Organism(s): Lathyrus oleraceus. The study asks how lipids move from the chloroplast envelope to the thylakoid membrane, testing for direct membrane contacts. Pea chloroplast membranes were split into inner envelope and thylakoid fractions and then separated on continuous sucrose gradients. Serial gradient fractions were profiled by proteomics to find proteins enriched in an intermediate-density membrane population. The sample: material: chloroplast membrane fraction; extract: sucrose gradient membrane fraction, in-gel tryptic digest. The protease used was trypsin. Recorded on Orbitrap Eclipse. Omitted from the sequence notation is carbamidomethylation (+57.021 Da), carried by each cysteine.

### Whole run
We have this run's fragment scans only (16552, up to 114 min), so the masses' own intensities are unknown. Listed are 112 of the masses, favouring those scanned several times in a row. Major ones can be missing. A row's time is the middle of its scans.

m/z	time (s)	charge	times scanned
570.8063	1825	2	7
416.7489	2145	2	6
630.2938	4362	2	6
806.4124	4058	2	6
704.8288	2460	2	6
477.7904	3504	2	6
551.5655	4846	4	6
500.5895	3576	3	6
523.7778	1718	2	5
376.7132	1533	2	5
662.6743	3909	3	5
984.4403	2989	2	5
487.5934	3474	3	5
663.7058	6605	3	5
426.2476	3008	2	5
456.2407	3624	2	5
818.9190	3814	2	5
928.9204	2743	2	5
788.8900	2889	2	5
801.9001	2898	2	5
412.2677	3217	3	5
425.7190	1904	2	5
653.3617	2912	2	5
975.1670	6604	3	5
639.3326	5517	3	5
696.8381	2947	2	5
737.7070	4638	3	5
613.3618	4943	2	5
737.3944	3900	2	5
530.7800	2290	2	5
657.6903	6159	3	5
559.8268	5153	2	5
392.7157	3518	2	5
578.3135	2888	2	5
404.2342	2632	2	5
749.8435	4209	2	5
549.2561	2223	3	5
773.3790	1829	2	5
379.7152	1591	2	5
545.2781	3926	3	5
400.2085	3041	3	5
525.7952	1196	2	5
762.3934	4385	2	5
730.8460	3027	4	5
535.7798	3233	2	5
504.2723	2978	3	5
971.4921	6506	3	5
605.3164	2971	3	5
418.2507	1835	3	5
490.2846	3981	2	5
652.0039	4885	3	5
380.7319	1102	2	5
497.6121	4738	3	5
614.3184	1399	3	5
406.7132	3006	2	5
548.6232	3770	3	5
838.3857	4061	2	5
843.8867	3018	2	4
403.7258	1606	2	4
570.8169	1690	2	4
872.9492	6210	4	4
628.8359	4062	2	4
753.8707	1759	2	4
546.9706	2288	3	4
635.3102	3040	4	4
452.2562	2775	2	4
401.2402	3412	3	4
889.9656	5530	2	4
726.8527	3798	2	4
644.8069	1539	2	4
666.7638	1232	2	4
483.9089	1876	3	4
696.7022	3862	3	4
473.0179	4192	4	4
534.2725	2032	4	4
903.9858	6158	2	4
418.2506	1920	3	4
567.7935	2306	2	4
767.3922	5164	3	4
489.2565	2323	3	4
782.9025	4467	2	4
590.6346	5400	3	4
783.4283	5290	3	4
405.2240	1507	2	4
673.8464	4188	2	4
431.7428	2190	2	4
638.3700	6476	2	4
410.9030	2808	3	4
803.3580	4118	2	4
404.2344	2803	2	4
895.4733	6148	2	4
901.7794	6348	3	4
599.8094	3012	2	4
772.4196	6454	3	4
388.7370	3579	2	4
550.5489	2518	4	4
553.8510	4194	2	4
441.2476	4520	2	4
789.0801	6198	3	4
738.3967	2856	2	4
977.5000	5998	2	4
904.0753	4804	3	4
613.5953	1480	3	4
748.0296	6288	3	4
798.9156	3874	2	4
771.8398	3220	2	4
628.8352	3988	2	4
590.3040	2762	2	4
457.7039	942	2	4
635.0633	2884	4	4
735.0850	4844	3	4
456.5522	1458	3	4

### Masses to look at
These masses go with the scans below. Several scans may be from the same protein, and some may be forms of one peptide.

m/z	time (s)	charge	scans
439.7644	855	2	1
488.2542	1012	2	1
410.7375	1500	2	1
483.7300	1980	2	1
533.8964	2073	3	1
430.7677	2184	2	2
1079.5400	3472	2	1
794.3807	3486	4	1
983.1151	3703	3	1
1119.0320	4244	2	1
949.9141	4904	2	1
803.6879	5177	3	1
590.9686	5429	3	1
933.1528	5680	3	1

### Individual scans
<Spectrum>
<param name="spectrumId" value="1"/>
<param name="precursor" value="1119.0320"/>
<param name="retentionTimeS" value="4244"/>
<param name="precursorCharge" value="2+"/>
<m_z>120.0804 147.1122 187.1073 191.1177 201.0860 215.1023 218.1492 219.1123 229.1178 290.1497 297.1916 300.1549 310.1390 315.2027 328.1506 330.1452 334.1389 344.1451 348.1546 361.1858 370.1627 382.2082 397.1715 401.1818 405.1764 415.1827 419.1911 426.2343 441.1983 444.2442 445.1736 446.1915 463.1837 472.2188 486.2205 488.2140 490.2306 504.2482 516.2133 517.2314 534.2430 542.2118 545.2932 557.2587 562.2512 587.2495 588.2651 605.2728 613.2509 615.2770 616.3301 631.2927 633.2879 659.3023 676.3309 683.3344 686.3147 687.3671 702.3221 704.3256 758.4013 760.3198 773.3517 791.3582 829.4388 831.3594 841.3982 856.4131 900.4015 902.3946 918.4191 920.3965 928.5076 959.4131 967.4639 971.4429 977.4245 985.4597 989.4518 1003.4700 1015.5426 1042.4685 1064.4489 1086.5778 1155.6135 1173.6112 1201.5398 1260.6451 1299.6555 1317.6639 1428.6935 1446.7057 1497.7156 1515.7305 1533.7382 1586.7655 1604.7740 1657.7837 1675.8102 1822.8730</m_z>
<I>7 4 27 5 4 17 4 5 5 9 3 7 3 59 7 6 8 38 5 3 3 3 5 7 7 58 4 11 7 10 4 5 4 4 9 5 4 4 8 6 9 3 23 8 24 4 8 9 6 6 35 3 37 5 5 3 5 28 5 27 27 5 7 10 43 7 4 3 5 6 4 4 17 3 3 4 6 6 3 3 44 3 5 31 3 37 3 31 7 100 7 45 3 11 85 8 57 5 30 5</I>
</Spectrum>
Leading candidate: DVEAFAASEGSSASVAAAATEPAK, probability 0.99
Interpreted peaks: 147.1122 (y1); 218.1492 (y2); 315.2027 (y3); 444.2442 (y4); 545.2932 (y5); 616.3301 (y6); 687.3671 (y7); 758.4013 (y8); 829.4388 (y9); 928.5076 (y10); 1015.5426 (y11); 1086.5778 (y12); 1173.6112 (y13); 1260.6451 (y14); 1317.6639 (y15); 1446.7057 (y16); 1533.7382 (y17); 1604.7740 (y18); 1675.8102 (y19); 1822.8730 (y20); 215.1023 (b2); 344.1451 (b3); 415.1827 (b4); 562.2512 (b5); 633.2879 (b6); 704.3256 (b7); 791.3582 (b8); 920.3965 (b9); 977.4245 (b10); 1064.4489 (b11); 297.1916 (y3-H2O); 426.2343 (y4-H2O); 1299.6555 (y15-H2O); 1428.6935 (y16-H2O); 1515.7305 (y17-H2O); 1586.7655 (y18-H2O); 1003.4700 (y22-NH3^2); 397.1715 (b4-H2O); 615.2770 (b6-H2O); 686.3147 (b7-H2O); 773.3517 (b8-H2O); 902.3946 (b9-H2O); 959.4131 (b10-H2O); 187.1073 (a2); 676.3309 (a7); 191.1177 (int(AF-CO)); 201.0860 (int(EA)); 219.1123 (int(AF)); 229.1178 (int(VE)); 290.1497 (int(AFA)); 300.1549 (int(VEA)); 310.1390 (int(TEP-H2O)); 328.1506 (int(TEP)); 330.1452 (int(EAF-H2O)); 348.1546 (int(EAF)); 361.1858 (int(AFAA)); 419.1911 (int(EAFA)); 120.0804 (imm(F))

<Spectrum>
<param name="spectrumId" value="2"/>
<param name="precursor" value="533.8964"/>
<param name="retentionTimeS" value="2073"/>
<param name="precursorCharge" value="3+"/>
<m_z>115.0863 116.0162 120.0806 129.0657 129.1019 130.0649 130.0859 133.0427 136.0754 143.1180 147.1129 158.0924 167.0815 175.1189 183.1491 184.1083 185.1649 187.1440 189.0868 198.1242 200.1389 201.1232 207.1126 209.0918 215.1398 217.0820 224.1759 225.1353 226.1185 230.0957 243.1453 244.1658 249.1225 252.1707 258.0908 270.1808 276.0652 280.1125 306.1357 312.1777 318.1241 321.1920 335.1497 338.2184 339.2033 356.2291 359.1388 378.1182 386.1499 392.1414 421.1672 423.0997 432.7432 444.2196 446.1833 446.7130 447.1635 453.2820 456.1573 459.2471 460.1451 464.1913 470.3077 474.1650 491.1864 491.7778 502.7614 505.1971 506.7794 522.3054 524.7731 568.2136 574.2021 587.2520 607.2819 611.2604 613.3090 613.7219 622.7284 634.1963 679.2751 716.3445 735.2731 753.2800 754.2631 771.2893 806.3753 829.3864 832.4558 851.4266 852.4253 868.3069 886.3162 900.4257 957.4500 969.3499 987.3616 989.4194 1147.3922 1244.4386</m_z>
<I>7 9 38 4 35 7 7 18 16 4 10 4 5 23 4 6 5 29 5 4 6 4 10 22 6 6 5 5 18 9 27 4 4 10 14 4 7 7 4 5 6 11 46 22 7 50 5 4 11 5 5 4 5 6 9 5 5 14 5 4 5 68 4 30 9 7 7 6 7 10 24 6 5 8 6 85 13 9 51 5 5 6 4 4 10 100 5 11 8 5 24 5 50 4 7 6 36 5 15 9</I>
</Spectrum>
Leading candidate: NKLPCTDCFECR, probability 0.98
Interpreted peaks: 175.1189 (y1); 335.1497 (y2); 464.1913 (y3); 611.2604 (y4); 306.1357 (y4^2); 771.2893 (y5); 386.1499 (y5^2); 886.3162 (y6); 987.3616 (y7); 1147.3922 (y8); 574.2021 (y8^2); 1244.4386 (y9); 622.7284 (y9^2); 679.2751 (y10^2); 243.1453 (b2); 356.2291 (b3); 453.2820 (b4); 613.3090 (b5); 829.3864 (b7); 989.4194 (b8); 158.0924 (y1-NH3); 318.1241 (y2-NH3); 446.1833 (y3-H2O); 447.1635 (y3-NH3); 753.2800 (y5-H2O); 754.2631 (y5-NH3); 868.3069 (y6-H2O); 969.3499 (y7-H2O); 613.7219 (y9-H2O^2); 225.1353 (b2-H2O); 226.1185 (b2-NH3); 338.2184 (b3-H2O); 339.2033 (b3-NH3); 189.0868 (int(TD-CO)); 217.0820 (int(TD)); 230.0957 (int(PC-CO)); 258.0908 (int(PC)); 276.0652 (int(DC)); 359.1388 (int(PCT)); 474.1650 (int(PCTD)); 634.1963 (int(PCTDC)); 120.0806 (imm(F)); 133.0427 (imm(C(cam)))

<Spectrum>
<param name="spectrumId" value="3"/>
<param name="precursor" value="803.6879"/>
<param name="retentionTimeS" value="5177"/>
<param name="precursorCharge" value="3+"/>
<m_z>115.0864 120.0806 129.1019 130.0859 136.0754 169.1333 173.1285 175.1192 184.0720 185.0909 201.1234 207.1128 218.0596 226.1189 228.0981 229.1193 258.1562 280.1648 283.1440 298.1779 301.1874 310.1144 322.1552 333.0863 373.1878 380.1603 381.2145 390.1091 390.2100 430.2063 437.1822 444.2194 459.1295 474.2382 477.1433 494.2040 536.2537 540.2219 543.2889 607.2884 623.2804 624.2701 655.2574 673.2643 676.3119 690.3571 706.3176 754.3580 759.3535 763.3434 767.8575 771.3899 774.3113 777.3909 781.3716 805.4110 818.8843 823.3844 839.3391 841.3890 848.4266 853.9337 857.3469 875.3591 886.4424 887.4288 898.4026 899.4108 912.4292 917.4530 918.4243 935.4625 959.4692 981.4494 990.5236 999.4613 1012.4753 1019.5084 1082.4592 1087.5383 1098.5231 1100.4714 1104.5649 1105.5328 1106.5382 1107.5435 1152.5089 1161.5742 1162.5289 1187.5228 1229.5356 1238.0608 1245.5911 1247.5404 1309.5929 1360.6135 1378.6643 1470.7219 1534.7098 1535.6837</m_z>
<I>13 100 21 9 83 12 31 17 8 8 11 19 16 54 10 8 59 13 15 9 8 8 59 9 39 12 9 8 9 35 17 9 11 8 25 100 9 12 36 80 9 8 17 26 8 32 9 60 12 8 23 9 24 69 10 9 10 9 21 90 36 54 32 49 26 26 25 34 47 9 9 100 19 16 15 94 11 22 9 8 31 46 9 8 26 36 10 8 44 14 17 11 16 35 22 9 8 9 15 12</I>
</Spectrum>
Leading candidate: GCGDSPVTTPQFYSASFLGDM(ox)R, probability 0.99
Interpreted peaks: 175.1192 (y1); 322.1552 (y2); 437.1822 (y3); 494.2040 (y4); 607.2884 (y5); 754.3580 (y6); 841.3890 (y7); 912.4292 (y8); 999.4613 (y9); 1162.5289 (y10); 1309.5929 (y11); 1534.7098 (y13); 767.8575 (y13^2); 218.0596 (b2); 390.1091 (b4); 477.1433 (b5); 673.2643 (b7); 774.3113 (b8); 875.3591 (b9); 1100.4714 (b11); 1247.5404 (b12); 258.1562 (y2-CH4SO); 430.2063 (y4-CH4SO); 543.2889 (y5-CH4SO); 690.3571 (y6-CH4SO); 777.3909 (y7-CH4SO); 823.3844 (y7-H2O); 848.4266 (y8-CH4SO); 935.4625 (y9-CH4SO); 981.4494 (y9-H2O); 1098.5231 (y10-CH4SO); 1245.5911 (y11-CH4SO); 459.1295 (b5-H2O); 655.2574 (b7-H2O); 857.3469 (b9-H2O); 1082.4592 (b11-H2O); 1229.5356 (b12-H2O); 173.1285 (int(VT-CO)); 185.0909 (int(SP)); 201.1234 (int(VT)); 226.1189 (int(PQ)); 280.1648 (int(PVT-H2O)); 298.1779 (int(PVT)); 333.0863 (int(CGD)); 373.1878 (int(PQF)); 474.2382 (int(TPQF)); 536.2537 (int(PQFY)); 623.2804 (int(PQFYS)); 120.0806 (imm(F)); 136.0754 (imm(Y))

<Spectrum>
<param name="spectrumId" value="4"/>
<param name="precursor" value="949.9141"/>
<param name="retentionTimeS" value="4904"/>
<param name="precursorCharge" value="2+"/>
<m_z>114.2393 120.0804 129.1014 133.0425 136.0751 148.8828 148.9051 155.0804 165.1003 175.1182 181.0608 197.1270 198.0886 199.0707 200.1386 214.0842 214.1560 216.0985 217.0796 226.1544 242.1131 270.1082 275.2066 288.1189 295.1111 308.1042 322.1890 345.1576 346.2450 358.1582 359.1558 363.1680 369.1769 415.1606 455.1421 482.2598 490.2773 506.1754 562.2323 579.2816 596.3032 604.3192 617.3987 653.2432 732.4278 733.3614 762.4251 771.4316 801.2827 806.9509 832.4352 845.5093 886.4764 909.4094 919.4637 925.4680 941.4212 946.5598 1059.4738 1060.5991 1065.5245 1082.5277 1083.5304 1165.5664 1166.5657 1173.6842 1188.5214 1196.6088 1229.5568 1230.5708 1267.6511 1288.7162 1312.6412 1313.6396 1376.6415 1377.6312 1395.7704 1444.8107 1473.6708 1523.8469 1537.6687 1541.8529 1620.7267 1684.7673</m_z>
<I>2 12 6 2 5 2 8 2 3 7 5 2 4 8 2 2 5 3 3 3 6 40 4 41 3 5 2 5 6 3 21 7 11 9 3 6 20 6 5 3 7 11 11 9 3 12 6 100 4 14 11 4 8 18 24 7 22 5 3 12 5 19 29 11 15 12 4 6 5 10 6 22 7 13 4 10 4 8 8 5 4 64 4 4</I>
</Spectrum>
Leading candidate: QSFCFM(ox)YSVENPAFR, probability 0.99
Interpreted peaks: 175.1182 (y1); 322.1890 (y2); 490.2773 (y4); 604.3192 (y5); 733.3614 (y6); 832.4352 (y7); 919.4637 (y8); 1082.5277 (y9); 1229.5568 (y10); 1376.6415 (y11); 216.0985 (b2); 363.1680 (b3); 1165.5664 (y10-CH4SO); 1312.6412 (y11-CH4SO); 198.0886 (b2-H2O); 199.0707 (b2-NH3); 345.1576 (b3-H2O); 506.1754 (b4-NH3); 653.2432 (b5-NH3); 455.1421 (int(CFM(ox))); 120.0804 (imm(F)); 133.0425 (imm(C(cam))); 136.0751 (imm(Y)); 1166.5657 (y10-CH4SO iso1)

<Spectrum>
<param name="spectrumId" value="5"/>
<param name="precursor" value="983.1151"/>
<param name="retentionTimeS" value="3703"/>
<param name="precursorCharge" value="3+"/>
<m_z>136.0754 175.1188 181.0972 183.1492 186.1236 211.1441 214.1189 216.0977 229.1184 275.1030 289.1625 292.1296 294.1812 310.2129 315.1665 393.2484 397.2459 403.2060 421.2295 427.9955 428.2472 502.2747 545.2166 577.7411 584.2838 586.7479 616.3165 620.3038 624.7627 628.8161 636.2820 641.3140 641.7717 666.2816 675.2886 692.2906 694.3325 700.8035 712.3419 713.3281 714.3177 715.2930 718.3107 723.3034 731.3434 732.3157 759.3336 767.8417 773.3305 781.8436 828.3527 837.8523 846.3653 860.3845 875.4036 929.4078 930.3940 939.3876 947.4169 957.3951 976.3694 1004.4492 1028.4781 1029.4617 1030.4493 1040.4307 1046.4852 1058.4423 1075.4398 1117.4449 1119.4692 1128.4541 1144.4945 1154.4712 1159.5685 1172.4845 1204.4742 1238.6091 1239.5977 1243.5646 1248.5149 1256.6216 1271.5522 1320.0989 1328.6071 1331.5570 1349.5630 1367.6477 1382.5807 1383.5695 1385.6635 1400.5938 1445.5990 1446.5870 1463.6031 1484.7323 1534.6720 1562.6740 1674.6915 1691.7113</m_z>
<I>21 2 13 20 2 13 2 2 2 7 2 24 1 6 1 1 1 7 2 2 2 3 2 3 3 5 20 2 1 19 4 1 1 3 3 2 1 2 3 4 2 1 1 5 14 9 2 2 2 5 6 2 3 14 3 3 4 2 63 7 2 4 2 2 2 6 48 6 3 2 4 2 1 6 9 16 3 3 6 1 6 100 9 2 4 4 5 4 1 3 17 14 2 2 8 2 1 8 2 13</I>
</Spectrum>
Leading candidate: YQPVSHYEDETNVEPIVSEDNVNNR, probability 0.99
Interpreted peaks: 175.1188 (y1); 289.1625 (y2); 403.2060 (y3); 502.2747 (y4); 616.3165 (y5); 731.3434 (y6); 860.3845 (y7); 947.4169 (y8); 1046.4852 (y9); 1159.5685 (y10); 1256.6216 (y11); 628.8161 (y11^2); 1385.6635 (y12); 1484.7323 (y13); 1328.6071 (y23^2); 292.1296 (b2); 712.3419 (b6); 875.4036 (b7); 1004.4492 (b8); 1119.4692 (b9); 1248.5149 (b10); 624.7627 (b10^2); 1349.5630 (b11); 675.2886 (b11^2); 1463.6031 (b12); 1562.6740 (b13); 781.8436 (b13^2); 1691.7113 (b14); 846.3653 (b14^2); 713.3281 (y6-H2O); 714.3177 (y6-NH3); 929.4078 (y8-H2O); 930.3940 (y8-NH3); 1028.4781 (y9-H2O); 1029.4617 (y9-NH3); 1238.6091 (y11-H2O); 1239.5977 (y11-NH3); 620.3038 (y11-NH3^2); 1367.6477 (y12-H2O); 1320.0989 (y23-NH3^2); 275.1030 (b2-NH3); 694.3325 (b6-H2O); 1331.5570 (b11-H2O); 666.2816 (b11-H2O^2); 1445.5990 (b12-H2O); 1446.5870 (b12-NH3); 723.3034 (b12-H2O^2); 773.3305 (b13-NH3^2); 1674.6915 (b14-NH3); 837.8523 (b14-NH3^2); 1534.6720 (a13); 183.1492 (int(PI-CO)); 186.1236 (int(NV-CO)); 211.1441 (int(PI)); 214.1189 (int(NV)); 216.0977 (int(TN)); 229.1184 (int(VE)); 310.2129 (int(PIV)); 315.1665 (int(TNV)); 397.2459 (int(PIVS)); 584.2838 (int(PVSHY)); 641.3140 (int(PIVSED)); 136.0754 (imm(Y))

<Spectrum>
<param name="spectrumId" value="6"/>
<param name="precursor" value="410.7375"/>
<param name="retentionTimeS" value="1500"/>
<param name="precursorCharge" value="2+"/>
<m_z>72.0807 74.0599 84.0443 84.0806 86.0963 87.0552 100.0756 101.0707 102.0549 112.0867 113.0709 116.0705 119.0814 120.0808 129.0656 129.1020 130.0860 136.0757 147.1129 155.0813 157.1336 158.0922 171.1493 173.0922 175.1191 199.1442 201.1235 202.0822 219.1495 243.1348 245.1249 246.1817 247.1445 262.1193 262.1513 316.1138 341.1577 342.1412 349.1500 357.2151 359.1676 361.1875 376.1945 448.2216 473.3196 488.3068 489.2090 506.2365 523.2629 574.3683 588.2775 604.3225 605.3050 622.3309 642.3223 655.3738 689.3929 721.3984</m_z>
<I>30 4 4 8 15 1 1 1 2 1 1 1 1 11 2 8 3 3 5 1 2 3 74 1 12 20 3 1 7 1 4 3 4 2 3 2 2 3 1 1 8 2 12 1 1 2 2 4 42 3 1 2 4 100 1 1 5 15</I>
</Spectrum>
Leading candidate: VVVFNSR, probability 0.99
Interpreted peaks: 175.1191 (y1); 262.1513 (y2); 376.1945 (y3); 523.2629 (y4); 622.3309 (y5); 721.3984 (y6); 199.1442 (b2); 158.0922 (y1-NH3); 245.1249 (y2-NH3); 359.1676 (y3-NH3); 506.2365 (y4-NH3); 604.3225 (y5-H2O); 605.3050 (y5-NH3); 171.1493 (a2); 202.0822 (int(NS)); 219.1495 (int(VF-CO)); 247.1445 (int(VF)); 262.1193 (int(FN)); 349.1500 (int(FNS)); 361.1875 (int(VFN)); 448.2216 (int(VFNS)); 72.0807 (imm(V)); 87.0552 (imm(N)); 112.0867 (imm(R-NH3)); 120.0808 (imm(F))

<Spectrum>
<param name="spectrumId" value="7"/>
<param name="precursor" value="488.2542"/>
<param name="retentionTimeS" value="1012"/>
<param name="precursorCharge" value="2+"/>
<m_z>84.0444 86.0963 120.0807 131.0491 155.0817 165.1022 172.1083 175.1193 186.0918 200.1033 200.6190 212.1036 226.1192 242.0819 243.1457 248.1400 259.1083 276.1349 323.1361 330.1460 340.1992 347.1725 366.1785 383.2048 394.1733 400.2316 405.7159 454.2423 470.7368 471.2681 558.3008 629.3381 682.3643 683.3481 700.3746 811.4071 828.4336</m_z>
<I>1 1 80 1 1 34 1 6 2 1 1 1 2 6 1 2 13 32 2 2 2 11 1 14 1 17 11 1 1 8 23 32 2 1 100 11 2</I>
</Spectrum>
Leading candidate: FQAASAPGAR, probability 0.99
Interpreted peaks: 175.1193 (y1); 400.2316 (y4); 471.2681 (y5); 558.3008 (y6); 629.3381 (y7); 700.3746 (y8); 828.4336 (y9); 276.1349 (b2); 347.1725 (b3); 383.2048 (y4-NH3); 454.2423 (y5-NH3); 682.3643 (y8-H2O); 683.3481 (y8-NH3); 811.4071 (y9-NH3); 405.7159 (y9-H2O^2); 259.1083 (b2-NH3); 330.1460 (b3-NH3); 248.1400 (a2); 155.0817 (int(PG)); 172.1083 (int(QA-CO)); 200.1033 (int(QA)); 226.1192 (int(APG)); 84.0444 (imm(Q-NH3)); 120.0807 (imm(F))

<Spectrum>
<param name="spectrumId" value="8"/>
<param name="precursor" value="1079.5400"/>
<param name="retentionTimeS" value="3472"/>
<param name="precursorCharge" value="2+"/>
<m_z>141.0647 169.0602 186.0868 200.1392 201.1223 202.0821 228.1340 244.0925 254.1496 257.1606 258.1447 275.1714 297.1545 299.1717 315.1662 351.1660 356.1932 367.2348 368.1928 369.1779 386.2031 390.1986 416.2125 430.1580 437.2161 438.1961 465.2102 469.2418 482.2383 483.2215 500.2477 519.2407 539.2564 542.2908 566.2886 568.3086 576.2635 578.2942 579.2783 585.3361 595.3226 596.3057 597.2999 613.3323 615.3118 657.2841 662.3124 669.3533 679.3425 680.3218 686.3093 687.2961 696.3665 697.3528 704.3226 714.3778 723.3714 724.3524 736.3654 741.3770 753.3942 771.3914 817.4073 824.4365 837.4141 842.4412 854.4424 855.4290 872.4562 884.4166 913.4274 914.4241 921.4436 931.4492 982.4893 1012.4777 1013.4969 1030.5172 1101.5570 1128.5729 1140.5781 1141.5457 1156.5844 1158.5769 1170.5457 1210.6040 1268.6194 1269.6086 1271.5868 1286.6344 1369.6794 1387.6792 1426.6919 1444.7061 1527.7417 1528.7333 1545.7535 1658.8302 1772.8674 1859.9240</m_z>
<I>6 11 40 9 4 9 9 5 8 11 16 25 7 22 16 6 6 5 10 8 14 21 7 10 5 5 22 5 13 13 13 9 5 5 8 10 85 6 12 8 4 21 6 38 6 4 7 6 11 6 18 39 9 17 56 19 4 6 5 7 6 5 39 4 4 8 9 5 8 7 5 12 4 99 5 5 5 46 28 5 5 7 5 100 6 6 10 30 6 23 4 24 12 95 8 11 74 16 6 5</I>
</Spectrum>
Leading candidate: ANISNLTGTQGAVNIQGEDQK, probability 0.99
Interpreted peaks: 275.1714 (y2); 390.1986 (y3); 519.2407 (y4); 576.2635 (y5); 704.3226 (y6); 817.4073 (y7); 931.4492 (y8); 1030.5172 (y9); 1101.5570 (y10); 1158.5769 (y11); 1286.6344 (y12); 1387.6792 (y13); 1444.7061 (y14); 1545.7535 (y15); 1658.8302 (y16); 1772.8674 (y17); 1859.9240 (y18); 186.0868 (b2); 299.1717 (b3); 386.2031 (b4); 500.2477 (b5); 613.3323 (b6); 714.3778 (b7); 872.4562 (b9); 1128.5729 (b12); 257.1606 (y2-H2O); 258.1447 (y2-NH3); 686.3093 (y6-H2O); 687.2961 (y6-NH3); 914.4241 (y8-NH3); 1013.4969 (y9-NH3); 1141.5457 (y11-NH3); 1268.6194 (y12-H2O); 1269.6086 (y12-NH3); 1369.6794 (y13-H2O); 1426.6919 (y14-H2O); 1527.7417 (y15-H2O); 1528.7333 (y15-NH3); 169.0602 (b2-NH3); 368.1928 (b4-H2O); 369.1779 (b4-NH3); 482.2383 (b5-H2O); 483.2215 (b5-NH3); 595.3226 (b6-H2O); 596.3057 (b6-NH3); 696.3665 (b7-H2O); 697.3528 (b7-NH3); 753.3942 (b8-H2O); 854.4424 (b9-H2O); 855.4290 (b9-NH3); 982.4893 (b10-H2O); 1210.6040 (b13-NH3); 585.3361 (a6); 200.1392 (int(NI-CO)); 201.1223 (int(IS)); 202.0821 (int(SN)); 228.1340 (int(NI)); 244.0925 (int(DQ)); 297.1545 (int(NIS-H2O)); 315.1662 (int(NIS)); 356.1932 (int(NIQ)); 416.2125 (int(SNLT)); 430.1580 (int(QGED))

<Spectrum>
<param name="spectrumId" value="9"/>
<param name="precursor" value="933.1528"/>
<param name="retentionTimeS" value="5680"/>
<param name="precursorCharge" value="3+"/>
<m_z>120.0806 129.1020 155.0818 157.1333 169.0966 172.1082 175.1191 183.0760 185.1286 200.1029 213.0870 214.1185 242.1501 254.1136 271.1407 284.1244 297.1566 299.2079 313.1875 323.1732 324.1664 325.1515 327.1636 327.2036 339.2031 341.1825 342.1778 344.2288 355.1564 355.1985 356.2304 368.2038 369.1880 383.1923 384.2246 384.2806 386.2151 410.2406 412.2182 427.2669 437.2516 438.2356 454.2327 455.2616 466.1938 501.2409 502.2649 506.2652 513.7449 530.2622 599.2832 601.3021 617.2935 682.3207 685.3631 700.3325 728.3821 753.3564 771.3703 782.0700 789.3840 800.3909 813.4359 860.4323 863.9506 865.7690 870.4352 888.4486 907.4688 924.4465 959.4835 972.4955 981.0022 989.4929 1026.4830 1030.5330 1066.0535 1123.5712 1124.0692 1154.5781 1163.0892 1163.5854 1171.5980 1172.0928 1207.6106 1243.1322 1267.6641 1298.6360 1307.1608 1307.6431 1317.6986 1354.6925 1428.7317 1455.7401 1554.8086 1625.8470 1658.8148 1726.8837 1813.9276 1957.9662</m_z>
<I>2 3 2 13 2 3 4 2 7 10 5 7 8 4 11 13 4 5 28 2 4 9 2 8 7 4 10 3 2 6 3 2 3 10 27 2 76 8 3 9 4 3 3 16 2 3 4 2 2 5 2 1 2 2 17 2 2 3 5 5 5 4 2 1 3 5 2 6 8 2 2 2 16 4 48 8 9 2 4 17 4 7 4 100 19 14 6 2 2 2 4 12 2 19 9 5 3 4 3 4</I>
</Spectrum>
Leading candidate: ALQAAPDAVFSTAVTSLKPEDALDPNR, probability 0.99
Interpreted peaks: 175.1191 (y1); 386.2151 (y3); 501.2409 (y4); 685.3631 (y6); 800.3909 (y7); 1026.4830 (y9); 513.7449 (y9^2); 1154.5781 (y10); 1267.6641 (y11); 1354.6925 (y12); 1455.7401 (y13); 728.3821 (y13^2); 1554.8086 (y14); 1625.8470 (y15); 813.4359 (y15^2); 1726.8837 (y16); 863.9506 (y16^2); 1813.9276 (y17); 907.4688 (y17^2); 981.0022 (y18^2); 1030.5330 (y19^2); 1066.0535 (y20^2); 1123.5712 (y21^2); 1172.0928 (y22^2); 1207.6106 (y23^2); 1243.1322 (y24^2); 1307.1608 (y25^2); 185.1286 (b2); 313.1875 (b3); 384.2246 (b4); 455.2616 (b5); 368.2038 (y3-H2O); 369.1880 (y3-NH3); 972.4955 (y18-NH3^2); 1163.0892 (y22-H2O^2); 1163.5854 (y22-NH3^2); 1298.6360 (y25-NH3^2); 437.2516 (b5-H2O); 438.2356 (b5-NH3); 157.1333 (a2); 356.2304 (a4); 427.2669 (a5); 169.0966 (int(AP)); 172.1082 (int(QA-CO)); 200.1029 (int(QA)); 213.0870 (int(PD)); 242.1501 (int(LQ)); 271.1407 (int(QAA)); 284.1244 (int(APD)); 355.1985 (int(KPE)); 383.1923 (int(PDAV)); 530.2622 (int(PDAVF)); 617.2935 (int(PDAVFS)); 120.0806 (imm(F)); 1124.0692 (y21^2 iso1)

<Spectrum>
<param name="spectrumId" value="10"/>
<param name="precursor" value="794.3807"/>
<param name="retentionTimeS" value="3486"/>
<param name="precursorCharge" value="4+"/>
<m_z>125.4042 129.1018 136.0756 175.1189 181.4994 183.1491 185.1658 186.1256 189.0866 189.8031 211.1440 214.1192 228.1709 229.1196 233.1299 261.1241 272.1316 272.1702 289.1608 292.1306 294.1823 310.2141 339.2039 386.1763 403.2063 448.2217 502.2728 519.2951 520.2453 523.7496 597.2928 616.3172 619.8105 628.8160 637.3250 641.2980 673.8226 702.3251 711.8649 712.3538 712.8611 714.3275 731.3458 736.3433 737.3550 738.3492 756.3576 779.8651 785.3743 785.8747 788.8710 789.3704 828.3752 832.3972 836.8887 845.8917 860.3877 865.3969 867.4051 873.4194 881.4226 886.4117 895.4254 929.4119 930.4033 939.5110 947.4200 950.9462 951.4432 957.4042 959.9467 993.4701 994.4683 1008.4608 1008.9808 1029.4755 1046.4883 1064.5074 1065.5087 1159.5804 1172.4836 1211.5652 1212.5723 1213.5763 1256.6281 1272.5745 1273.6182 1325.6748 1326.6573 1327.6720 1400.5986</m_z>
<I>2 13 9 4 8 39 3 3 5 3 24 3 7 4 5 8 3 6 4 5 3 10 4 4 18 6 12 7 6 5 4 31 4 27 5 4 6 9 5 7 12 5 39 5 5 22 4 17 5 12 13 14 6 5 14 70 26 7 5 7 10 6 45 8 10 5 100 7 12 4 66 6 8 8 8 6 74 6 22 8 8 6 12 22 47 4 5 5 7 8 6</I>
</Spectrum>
Compared with scan 5, the neutral mass is about 227.17 Da heavier. Recurring here: that scan's y5, y6, y7, y8, y9, y10, y11 and y11^2. Moved by the same mass, divided by the ion's charge: scan 5's b2 to 519.2951 (b4 here), b6 to 939.5110 (b8 here), b10^2 to 738.3492 (b12^2 here), b11^2 to 788.8710 (b13^2 here), b13^2 to 895.4254 (b15^2 here).
Leading candidate: VKYQPVSHYEDETNVEPIVSEDNVNNR, probability 0.99
Interpreted peaks: 175.1189 (y1); 289.1608 (y2); 403.2063 (y3); 502.2728 (y4); 616.3172 (y5); 731.3458 (y6); 860.3877 (y7); 947.4200 (y8); 1046.4883 (y9); 523.7496 (y9^2); 1159.5804 (y10); 1256.6281 (y11); 628.8160 (y11^2); 228.1709 (b2); 519.2951 (b4); 939.5110 (b8); 673.8226 (b11^2); 738.3492 (b12^2); 788.8710 (b13^2); 845.8917 (b14^2); 895.4254 (b15^2); 597.2928 (b15^3); 959.9467 (b16^2); 272.1316 (y2-NH3); 386.1763 (y3-NH3); 714.3275 (y6-NH3); 929.4119 (y8-H2O); 930.4033 (y8-NH3); 619.8105 (y11-H2O^2); 211.1440 (b2-NH3); 779.8651 (b13-H2O^2); 836.8887 (b14-H2O^2); 886.4117 (b15-H2O^2); 950.9462 (b16-H2O^2); 951.4432 (b16-NH3^2); 186.1256 (int(NV-CO)); 214.1192 (int(NV)); 229.1196 (int(VE)); 292.1306 (int(YQ)); 310.2141 (int(PIV)); 136.0756 (imm(Y)); 789.3704 (b13^2 iso1)

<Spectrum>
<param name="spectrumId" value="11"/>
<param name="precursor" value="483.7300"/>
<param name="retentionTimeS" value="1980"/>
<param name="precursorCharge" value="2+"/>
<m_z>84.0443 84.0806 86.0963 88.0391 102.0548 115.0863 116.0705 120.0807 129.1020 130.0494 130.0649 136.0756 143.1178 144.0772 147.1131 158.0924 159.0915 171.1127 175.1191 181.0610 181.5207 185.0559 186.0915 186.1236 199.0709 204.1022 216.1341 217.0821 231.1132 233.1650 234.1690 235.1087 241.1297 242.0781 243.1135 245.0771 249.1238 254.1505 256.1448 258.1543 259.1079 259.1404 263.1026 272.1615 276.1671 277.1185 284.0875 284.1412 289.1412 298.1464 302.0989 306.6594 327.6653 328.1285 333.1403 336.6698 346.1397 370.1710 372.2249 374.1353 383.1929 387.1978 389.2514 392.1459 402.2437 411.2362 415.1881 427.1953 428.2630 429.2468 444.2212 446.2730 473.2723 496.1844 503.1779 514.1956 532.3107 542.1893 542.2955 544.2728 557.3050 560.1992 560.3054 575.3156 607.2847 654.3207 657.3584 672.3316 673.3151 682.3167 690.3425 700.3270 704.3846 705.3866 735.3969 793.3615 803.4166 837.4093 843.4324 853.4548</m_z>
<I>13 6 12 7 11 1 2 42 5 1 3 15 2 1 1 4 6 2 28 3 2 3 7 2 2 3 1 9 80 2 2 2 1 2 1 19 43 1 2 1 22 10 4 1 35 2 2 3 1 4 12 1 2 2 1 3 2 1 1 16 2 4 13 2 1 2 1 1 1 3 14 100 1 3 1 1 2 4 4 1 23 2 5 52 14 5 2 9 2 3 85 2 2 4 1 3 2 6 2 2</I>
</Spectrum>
Leading candidate: EFDEGLTR, probability 0.99
Interpreted peaks: 175.1191 (y1); 276.1671 (y2); 389.2514 (y3); 446.2730 (y4); 575.3156 (y5); 690.3425 (y6); 837.4093 (y7); 277.1185 (b2); 392.1459 (b3); 158.0924 (y1-NH3); 258.1543 (y2-H2O); 259.1404 (y2-NH3); 372.2249 (y3-NH3); 428.2630 (y4-H2O); 429.2468 (y4-NH3); 557.3050 (y5-H2O); 672.3316 (y6-H2O); 673.3151 (y6-NH3); 336.6698 (y6-H2O^2); 259.1079 (b2-H2O); 374.1353 (b3-H2O); 503.1779 (b4-H2O); 560.1992 (b5-H2O); 102.0548 (a1); 249.1238 (a2); 143.1178 (int(GL-CO)); 171.1127 (int(GL)); 217.0821 (int(DE-CO)); 235.1087 (int(FD-CO)); 245.0771 (int(DE)); 254.1505 (int(GLT-H2O)); 263.1026 (int(FD)); 272.1615 (int(GLT)); 284.0875 (int(DEG-H2O)); 302.0989 (int(DEG)); 84.0443 (imm(E-H2O)); 86.0963 (imm(L/I)); 88.0391 (imm(D)); 120.0807 (imm(F))
Probable second peptide in the scan: KVSSASPWYGPDR [z=3] - 387.1978 (y3); 444.2212 (y4); 473.2723 (b5); 560.3054 (b6); 607.2847 (y5); 657.3584 (b7); 793.3615 (y6); 843.4324 (b8)

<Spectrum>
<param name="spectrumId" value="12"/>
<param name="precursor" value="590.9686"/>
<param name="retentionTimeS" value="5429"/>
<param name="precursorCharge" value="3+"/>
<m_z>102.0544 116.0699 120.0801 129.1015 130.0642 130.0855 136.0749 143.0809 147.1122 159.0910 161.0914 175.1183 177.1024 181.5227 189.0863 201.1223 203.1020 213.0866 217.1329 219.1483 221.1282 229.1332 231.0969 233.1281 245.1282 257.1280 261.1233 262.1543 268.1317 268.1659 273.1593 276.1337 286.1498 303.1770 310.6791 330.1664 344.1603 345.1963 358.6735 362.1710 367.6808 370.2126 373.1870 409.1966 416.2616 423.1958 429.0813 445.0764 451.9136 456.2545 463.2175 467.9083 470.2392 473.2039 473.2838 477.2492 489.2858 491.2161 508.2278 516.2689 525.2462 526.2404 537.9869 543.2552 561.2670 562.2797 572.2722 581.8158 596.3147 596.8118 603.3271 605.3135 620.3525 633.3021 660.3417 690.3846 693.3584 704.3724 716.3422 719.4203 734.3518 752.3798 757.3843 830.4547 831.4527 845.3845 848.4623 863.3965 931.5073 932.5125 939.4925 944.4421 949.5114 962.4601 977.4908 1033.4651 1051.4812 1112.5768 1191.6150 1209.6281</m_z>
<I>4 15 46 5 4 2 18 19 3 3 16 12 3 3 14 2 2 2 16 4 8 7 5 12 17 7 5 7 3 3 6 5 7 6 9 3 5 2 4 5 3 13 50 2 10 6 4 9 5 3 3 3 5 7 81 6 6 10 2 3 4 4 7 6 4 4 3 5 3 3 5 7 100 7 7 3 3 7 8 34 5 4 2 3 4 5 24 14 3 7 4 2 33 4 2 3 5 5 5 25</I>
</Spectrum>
Leading candidate: none found
A peptide near this m/z would explain some peaks: STPFQPYTEVFGLQR [z=3] - 175.1183 (y1); 189.0863 (b2); 303.1770 (y2); 416.2616 (y3); 473.2838 (y4); 561.2670 (b5); 620.3525 (y5); 719.4203 (y6); 848.4623 (y7); 949.5114 (y8); 1112.5768 (y9); 1209.6281 (y10)

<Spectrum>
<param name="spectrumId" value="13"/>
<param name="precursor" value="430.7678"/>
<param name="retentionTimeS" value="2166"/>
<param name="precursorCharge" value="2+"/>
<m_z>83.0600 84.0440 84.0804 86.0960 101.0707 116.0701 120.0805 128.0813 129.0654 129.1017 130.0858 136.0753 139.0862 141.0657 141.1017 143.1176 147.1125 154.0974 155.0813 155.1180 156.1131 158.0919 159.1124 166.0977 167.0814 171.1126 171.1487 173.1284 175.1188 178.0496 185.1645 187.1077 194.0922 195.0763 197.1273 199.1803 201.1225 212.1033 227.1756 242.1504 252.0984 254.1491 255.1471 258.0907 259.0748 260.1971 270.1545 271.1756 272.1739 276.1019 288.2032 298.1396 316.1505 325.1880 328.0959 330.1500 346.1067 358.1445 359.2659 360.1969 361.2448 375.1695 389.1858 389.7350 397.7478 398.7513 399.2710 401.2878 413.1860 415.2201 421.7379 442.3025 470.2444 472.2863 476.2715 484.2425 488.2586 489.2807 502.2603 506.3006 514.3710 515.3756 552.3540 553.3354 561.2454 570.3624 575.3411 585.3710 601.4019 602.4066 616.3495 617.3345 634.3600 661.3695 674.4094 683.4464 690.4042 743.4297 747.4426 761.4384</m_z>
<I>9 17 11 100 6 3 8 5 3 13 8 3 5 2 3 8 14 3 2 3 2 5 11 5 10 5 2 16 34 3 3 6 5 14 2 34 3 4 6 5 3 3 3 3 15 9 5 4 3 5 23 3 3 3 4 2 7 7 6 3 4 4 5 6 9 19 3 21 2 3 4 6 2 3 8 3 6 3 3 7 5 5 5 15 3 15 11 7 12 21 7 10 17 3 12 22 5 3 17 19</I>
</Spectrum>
Leading candidate: ILQM(ox)VLK, probability 0.99
Interpreted peaks: 147.1125 (y1); 260.1971 (y2); 359.2659 (y3); 506.3006 (y4); 634.3600 (y5); 747.4426 (y6); 227.1756 (b2); 129.1017 (y1-H2O); 130.0858 (y1-NH3); 442.3025 (y4-CH4SO); 570.3624 (y5-CH4SO); 617.3345 (y5-NH3); 683.4464 (y6-CH4SO); 199.1803 (a2); 360.1969 (int(M(ox)VL)); 375.1695 (int(QM(ox)V)); 389.1858 (int(LQM(ox))); 84.0440 (imm(Q-NH3)); 84.0804 (imm(K-NH3)); 86.0960 (imm(L/I)); 101.0707 (imm(Q))
Probable second peptide in the scan: VSVVDTIK [z=2] - 187.1077 (b2); 361.2448 (y3); 476.2715 (y4); 575.3411 (y5); 674.4094 (y6); 761.4384 (y7)

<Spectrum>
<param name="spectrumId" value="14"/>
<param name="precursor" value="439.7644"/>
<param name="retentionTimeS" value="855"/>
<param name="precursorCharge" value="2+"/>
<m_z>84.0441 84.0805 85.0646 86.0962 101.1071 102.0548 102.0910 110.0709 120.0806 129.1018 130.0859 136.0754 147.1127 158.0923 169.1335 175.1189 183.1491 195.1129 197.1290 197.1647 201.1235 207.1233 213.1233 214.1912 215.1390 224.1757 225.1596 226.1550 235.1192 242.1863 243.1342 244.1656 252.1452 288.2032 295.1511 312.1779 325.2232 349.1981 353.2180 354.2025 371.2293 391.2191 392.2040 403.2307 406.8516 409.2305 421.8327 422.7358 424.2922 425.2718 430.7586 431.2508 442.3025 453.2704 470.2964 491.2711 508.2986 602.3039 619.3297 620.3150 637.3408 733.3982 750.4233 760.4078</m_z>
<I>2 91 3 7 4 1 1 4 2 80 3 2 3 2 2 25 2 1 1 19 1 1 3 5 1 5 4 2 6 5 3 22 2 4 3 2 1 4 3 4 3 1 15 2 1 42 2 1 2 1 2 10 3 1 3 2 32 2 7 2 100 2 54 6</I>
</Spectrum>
Leading candidate: KIEVPHR, probability 0.99
Interpreted peaks: 175.1189 (y1); 312.1779 (y2); 409.2305 (y3); 508.2986 (y4); 637.3408 (y5); 750.4233 (y6); 242.1863 (b2); 371.2293 (b3); 470.2964 (b4); 158.0923 (y1-NH3); 295.1511 (y2-NH3); 391.2191 (y3-H2O); 392.2040 (y3-NH3); 491.2711 (y4-NH3); 619.3297 (y5-H2O); 620.3150 (y5-NH3); 733.3982 (y6-NH3); 224.1757 (b2-H2O); 225.1596 (b2-NH3); 353.2180 (b3-H2O); 354.2025 (b3-NH3); 453.2704 (b4-NH3); 101.1071 (a1); 214.1912 (a2); 442.3025 (a4); 430.7586 (p-H2O^2); 431.2508 (p-NH3^2); 169.1335 (int(VP-CO)); 197.1290 (int(VP)); 207.1233 (int(PH-CO)); 215.1390 (int(IE-CO)); 235.1192 (int(PH)); 243.1342 (int(IE)); 84.0441 (imm(E-H2O)); 84.0805 (imm(K-NH3)); 86.0962 (imm(L/I)); 102.0548 (imm(E)); 110.0709 (imm(H))

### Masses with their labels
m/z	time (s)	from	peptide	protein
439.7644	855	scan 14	KIEVPHR	Rho termination factor-like N-terminal domain-containing protein (A0A9D5A4I8)
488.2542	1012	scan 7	FQAASAPGAR	Rho termination factor-like N-terminal domain-containing protein (A0A9D5A4I8)
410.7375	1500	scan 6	VVVFNSR	Embryogenesis-associated protein emb8 (A0A9D4VTU9)
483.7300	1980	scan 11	EFDEGLTR	Embryogenesis-associated protein emb8 (A0A9D4VTU9)
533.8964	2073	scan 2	NKLPCTDCFECR	Uncharacterized protein (A0A9D4YID1)
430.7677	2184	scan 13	ILQM(ox)VLK	Uncharacterized protein (A0A9D4YID1)
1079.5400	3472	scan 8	ANISNLTGTQGAVNIQGEDQK	FBP
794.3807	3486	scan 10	VKYQPVSHYEDETNVEPIVSEDNVNNR	Rho termination factor-like N-terminal domain-containing protein (A0A9D5A4I8)
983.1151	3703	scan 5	YQPVSHYEDETNVEPIVSEDNVNNR	Rho termination factor-like N-terminal domain-containing protein (A0A9D5A4I8)
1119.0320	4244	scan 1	DVEAFAASEGSSASVAAAATEPAK	Dihydrolipoamide acetyltransferase component of pyruvate dehydrogenase complex (A0A9D5A927)
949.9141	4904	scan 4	QSFCFM(ox)YSVENPAFR	Tocopherol cyclase (A0A9D5ACW0)
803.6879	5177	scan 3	GCGDSPVTTPQFYSASFLGDM(ox)R	Embryogenesis-associated protein emb8 (A0A9D4VTU9)
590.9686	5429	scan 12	unassigned	-
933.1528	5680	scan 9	ALQAAPDAVFSTAVTSLKPEDALDPNR	3-deoxy-manno-octulosonate cytidylyltransferase (A0A9D5AMJ8)

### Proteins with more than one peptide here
- Scans 2 and 13: 2 peptides of Uncharacterized protein (KIW84_025146, A0A9D4YID1). These scans cover residues 234-240 and 280-291 of its 297 residues.
- Scans 3, 6 and 11: 3 peptides of Embryogenesis-associated protein emb8 (KIW84_075012, A0A9D4VTU9). These scans cover residues 168-196 and 302-309 of its 427 residues.
- Scans 5, 7, 10 and 14: 4 peptides of Rho termination factor-like N-terminal domain-containing protein (KIW84_061499, A0A9D5A4I8). These scans cover residues 120-129, 156-162 and 251-277 of its 374 residues.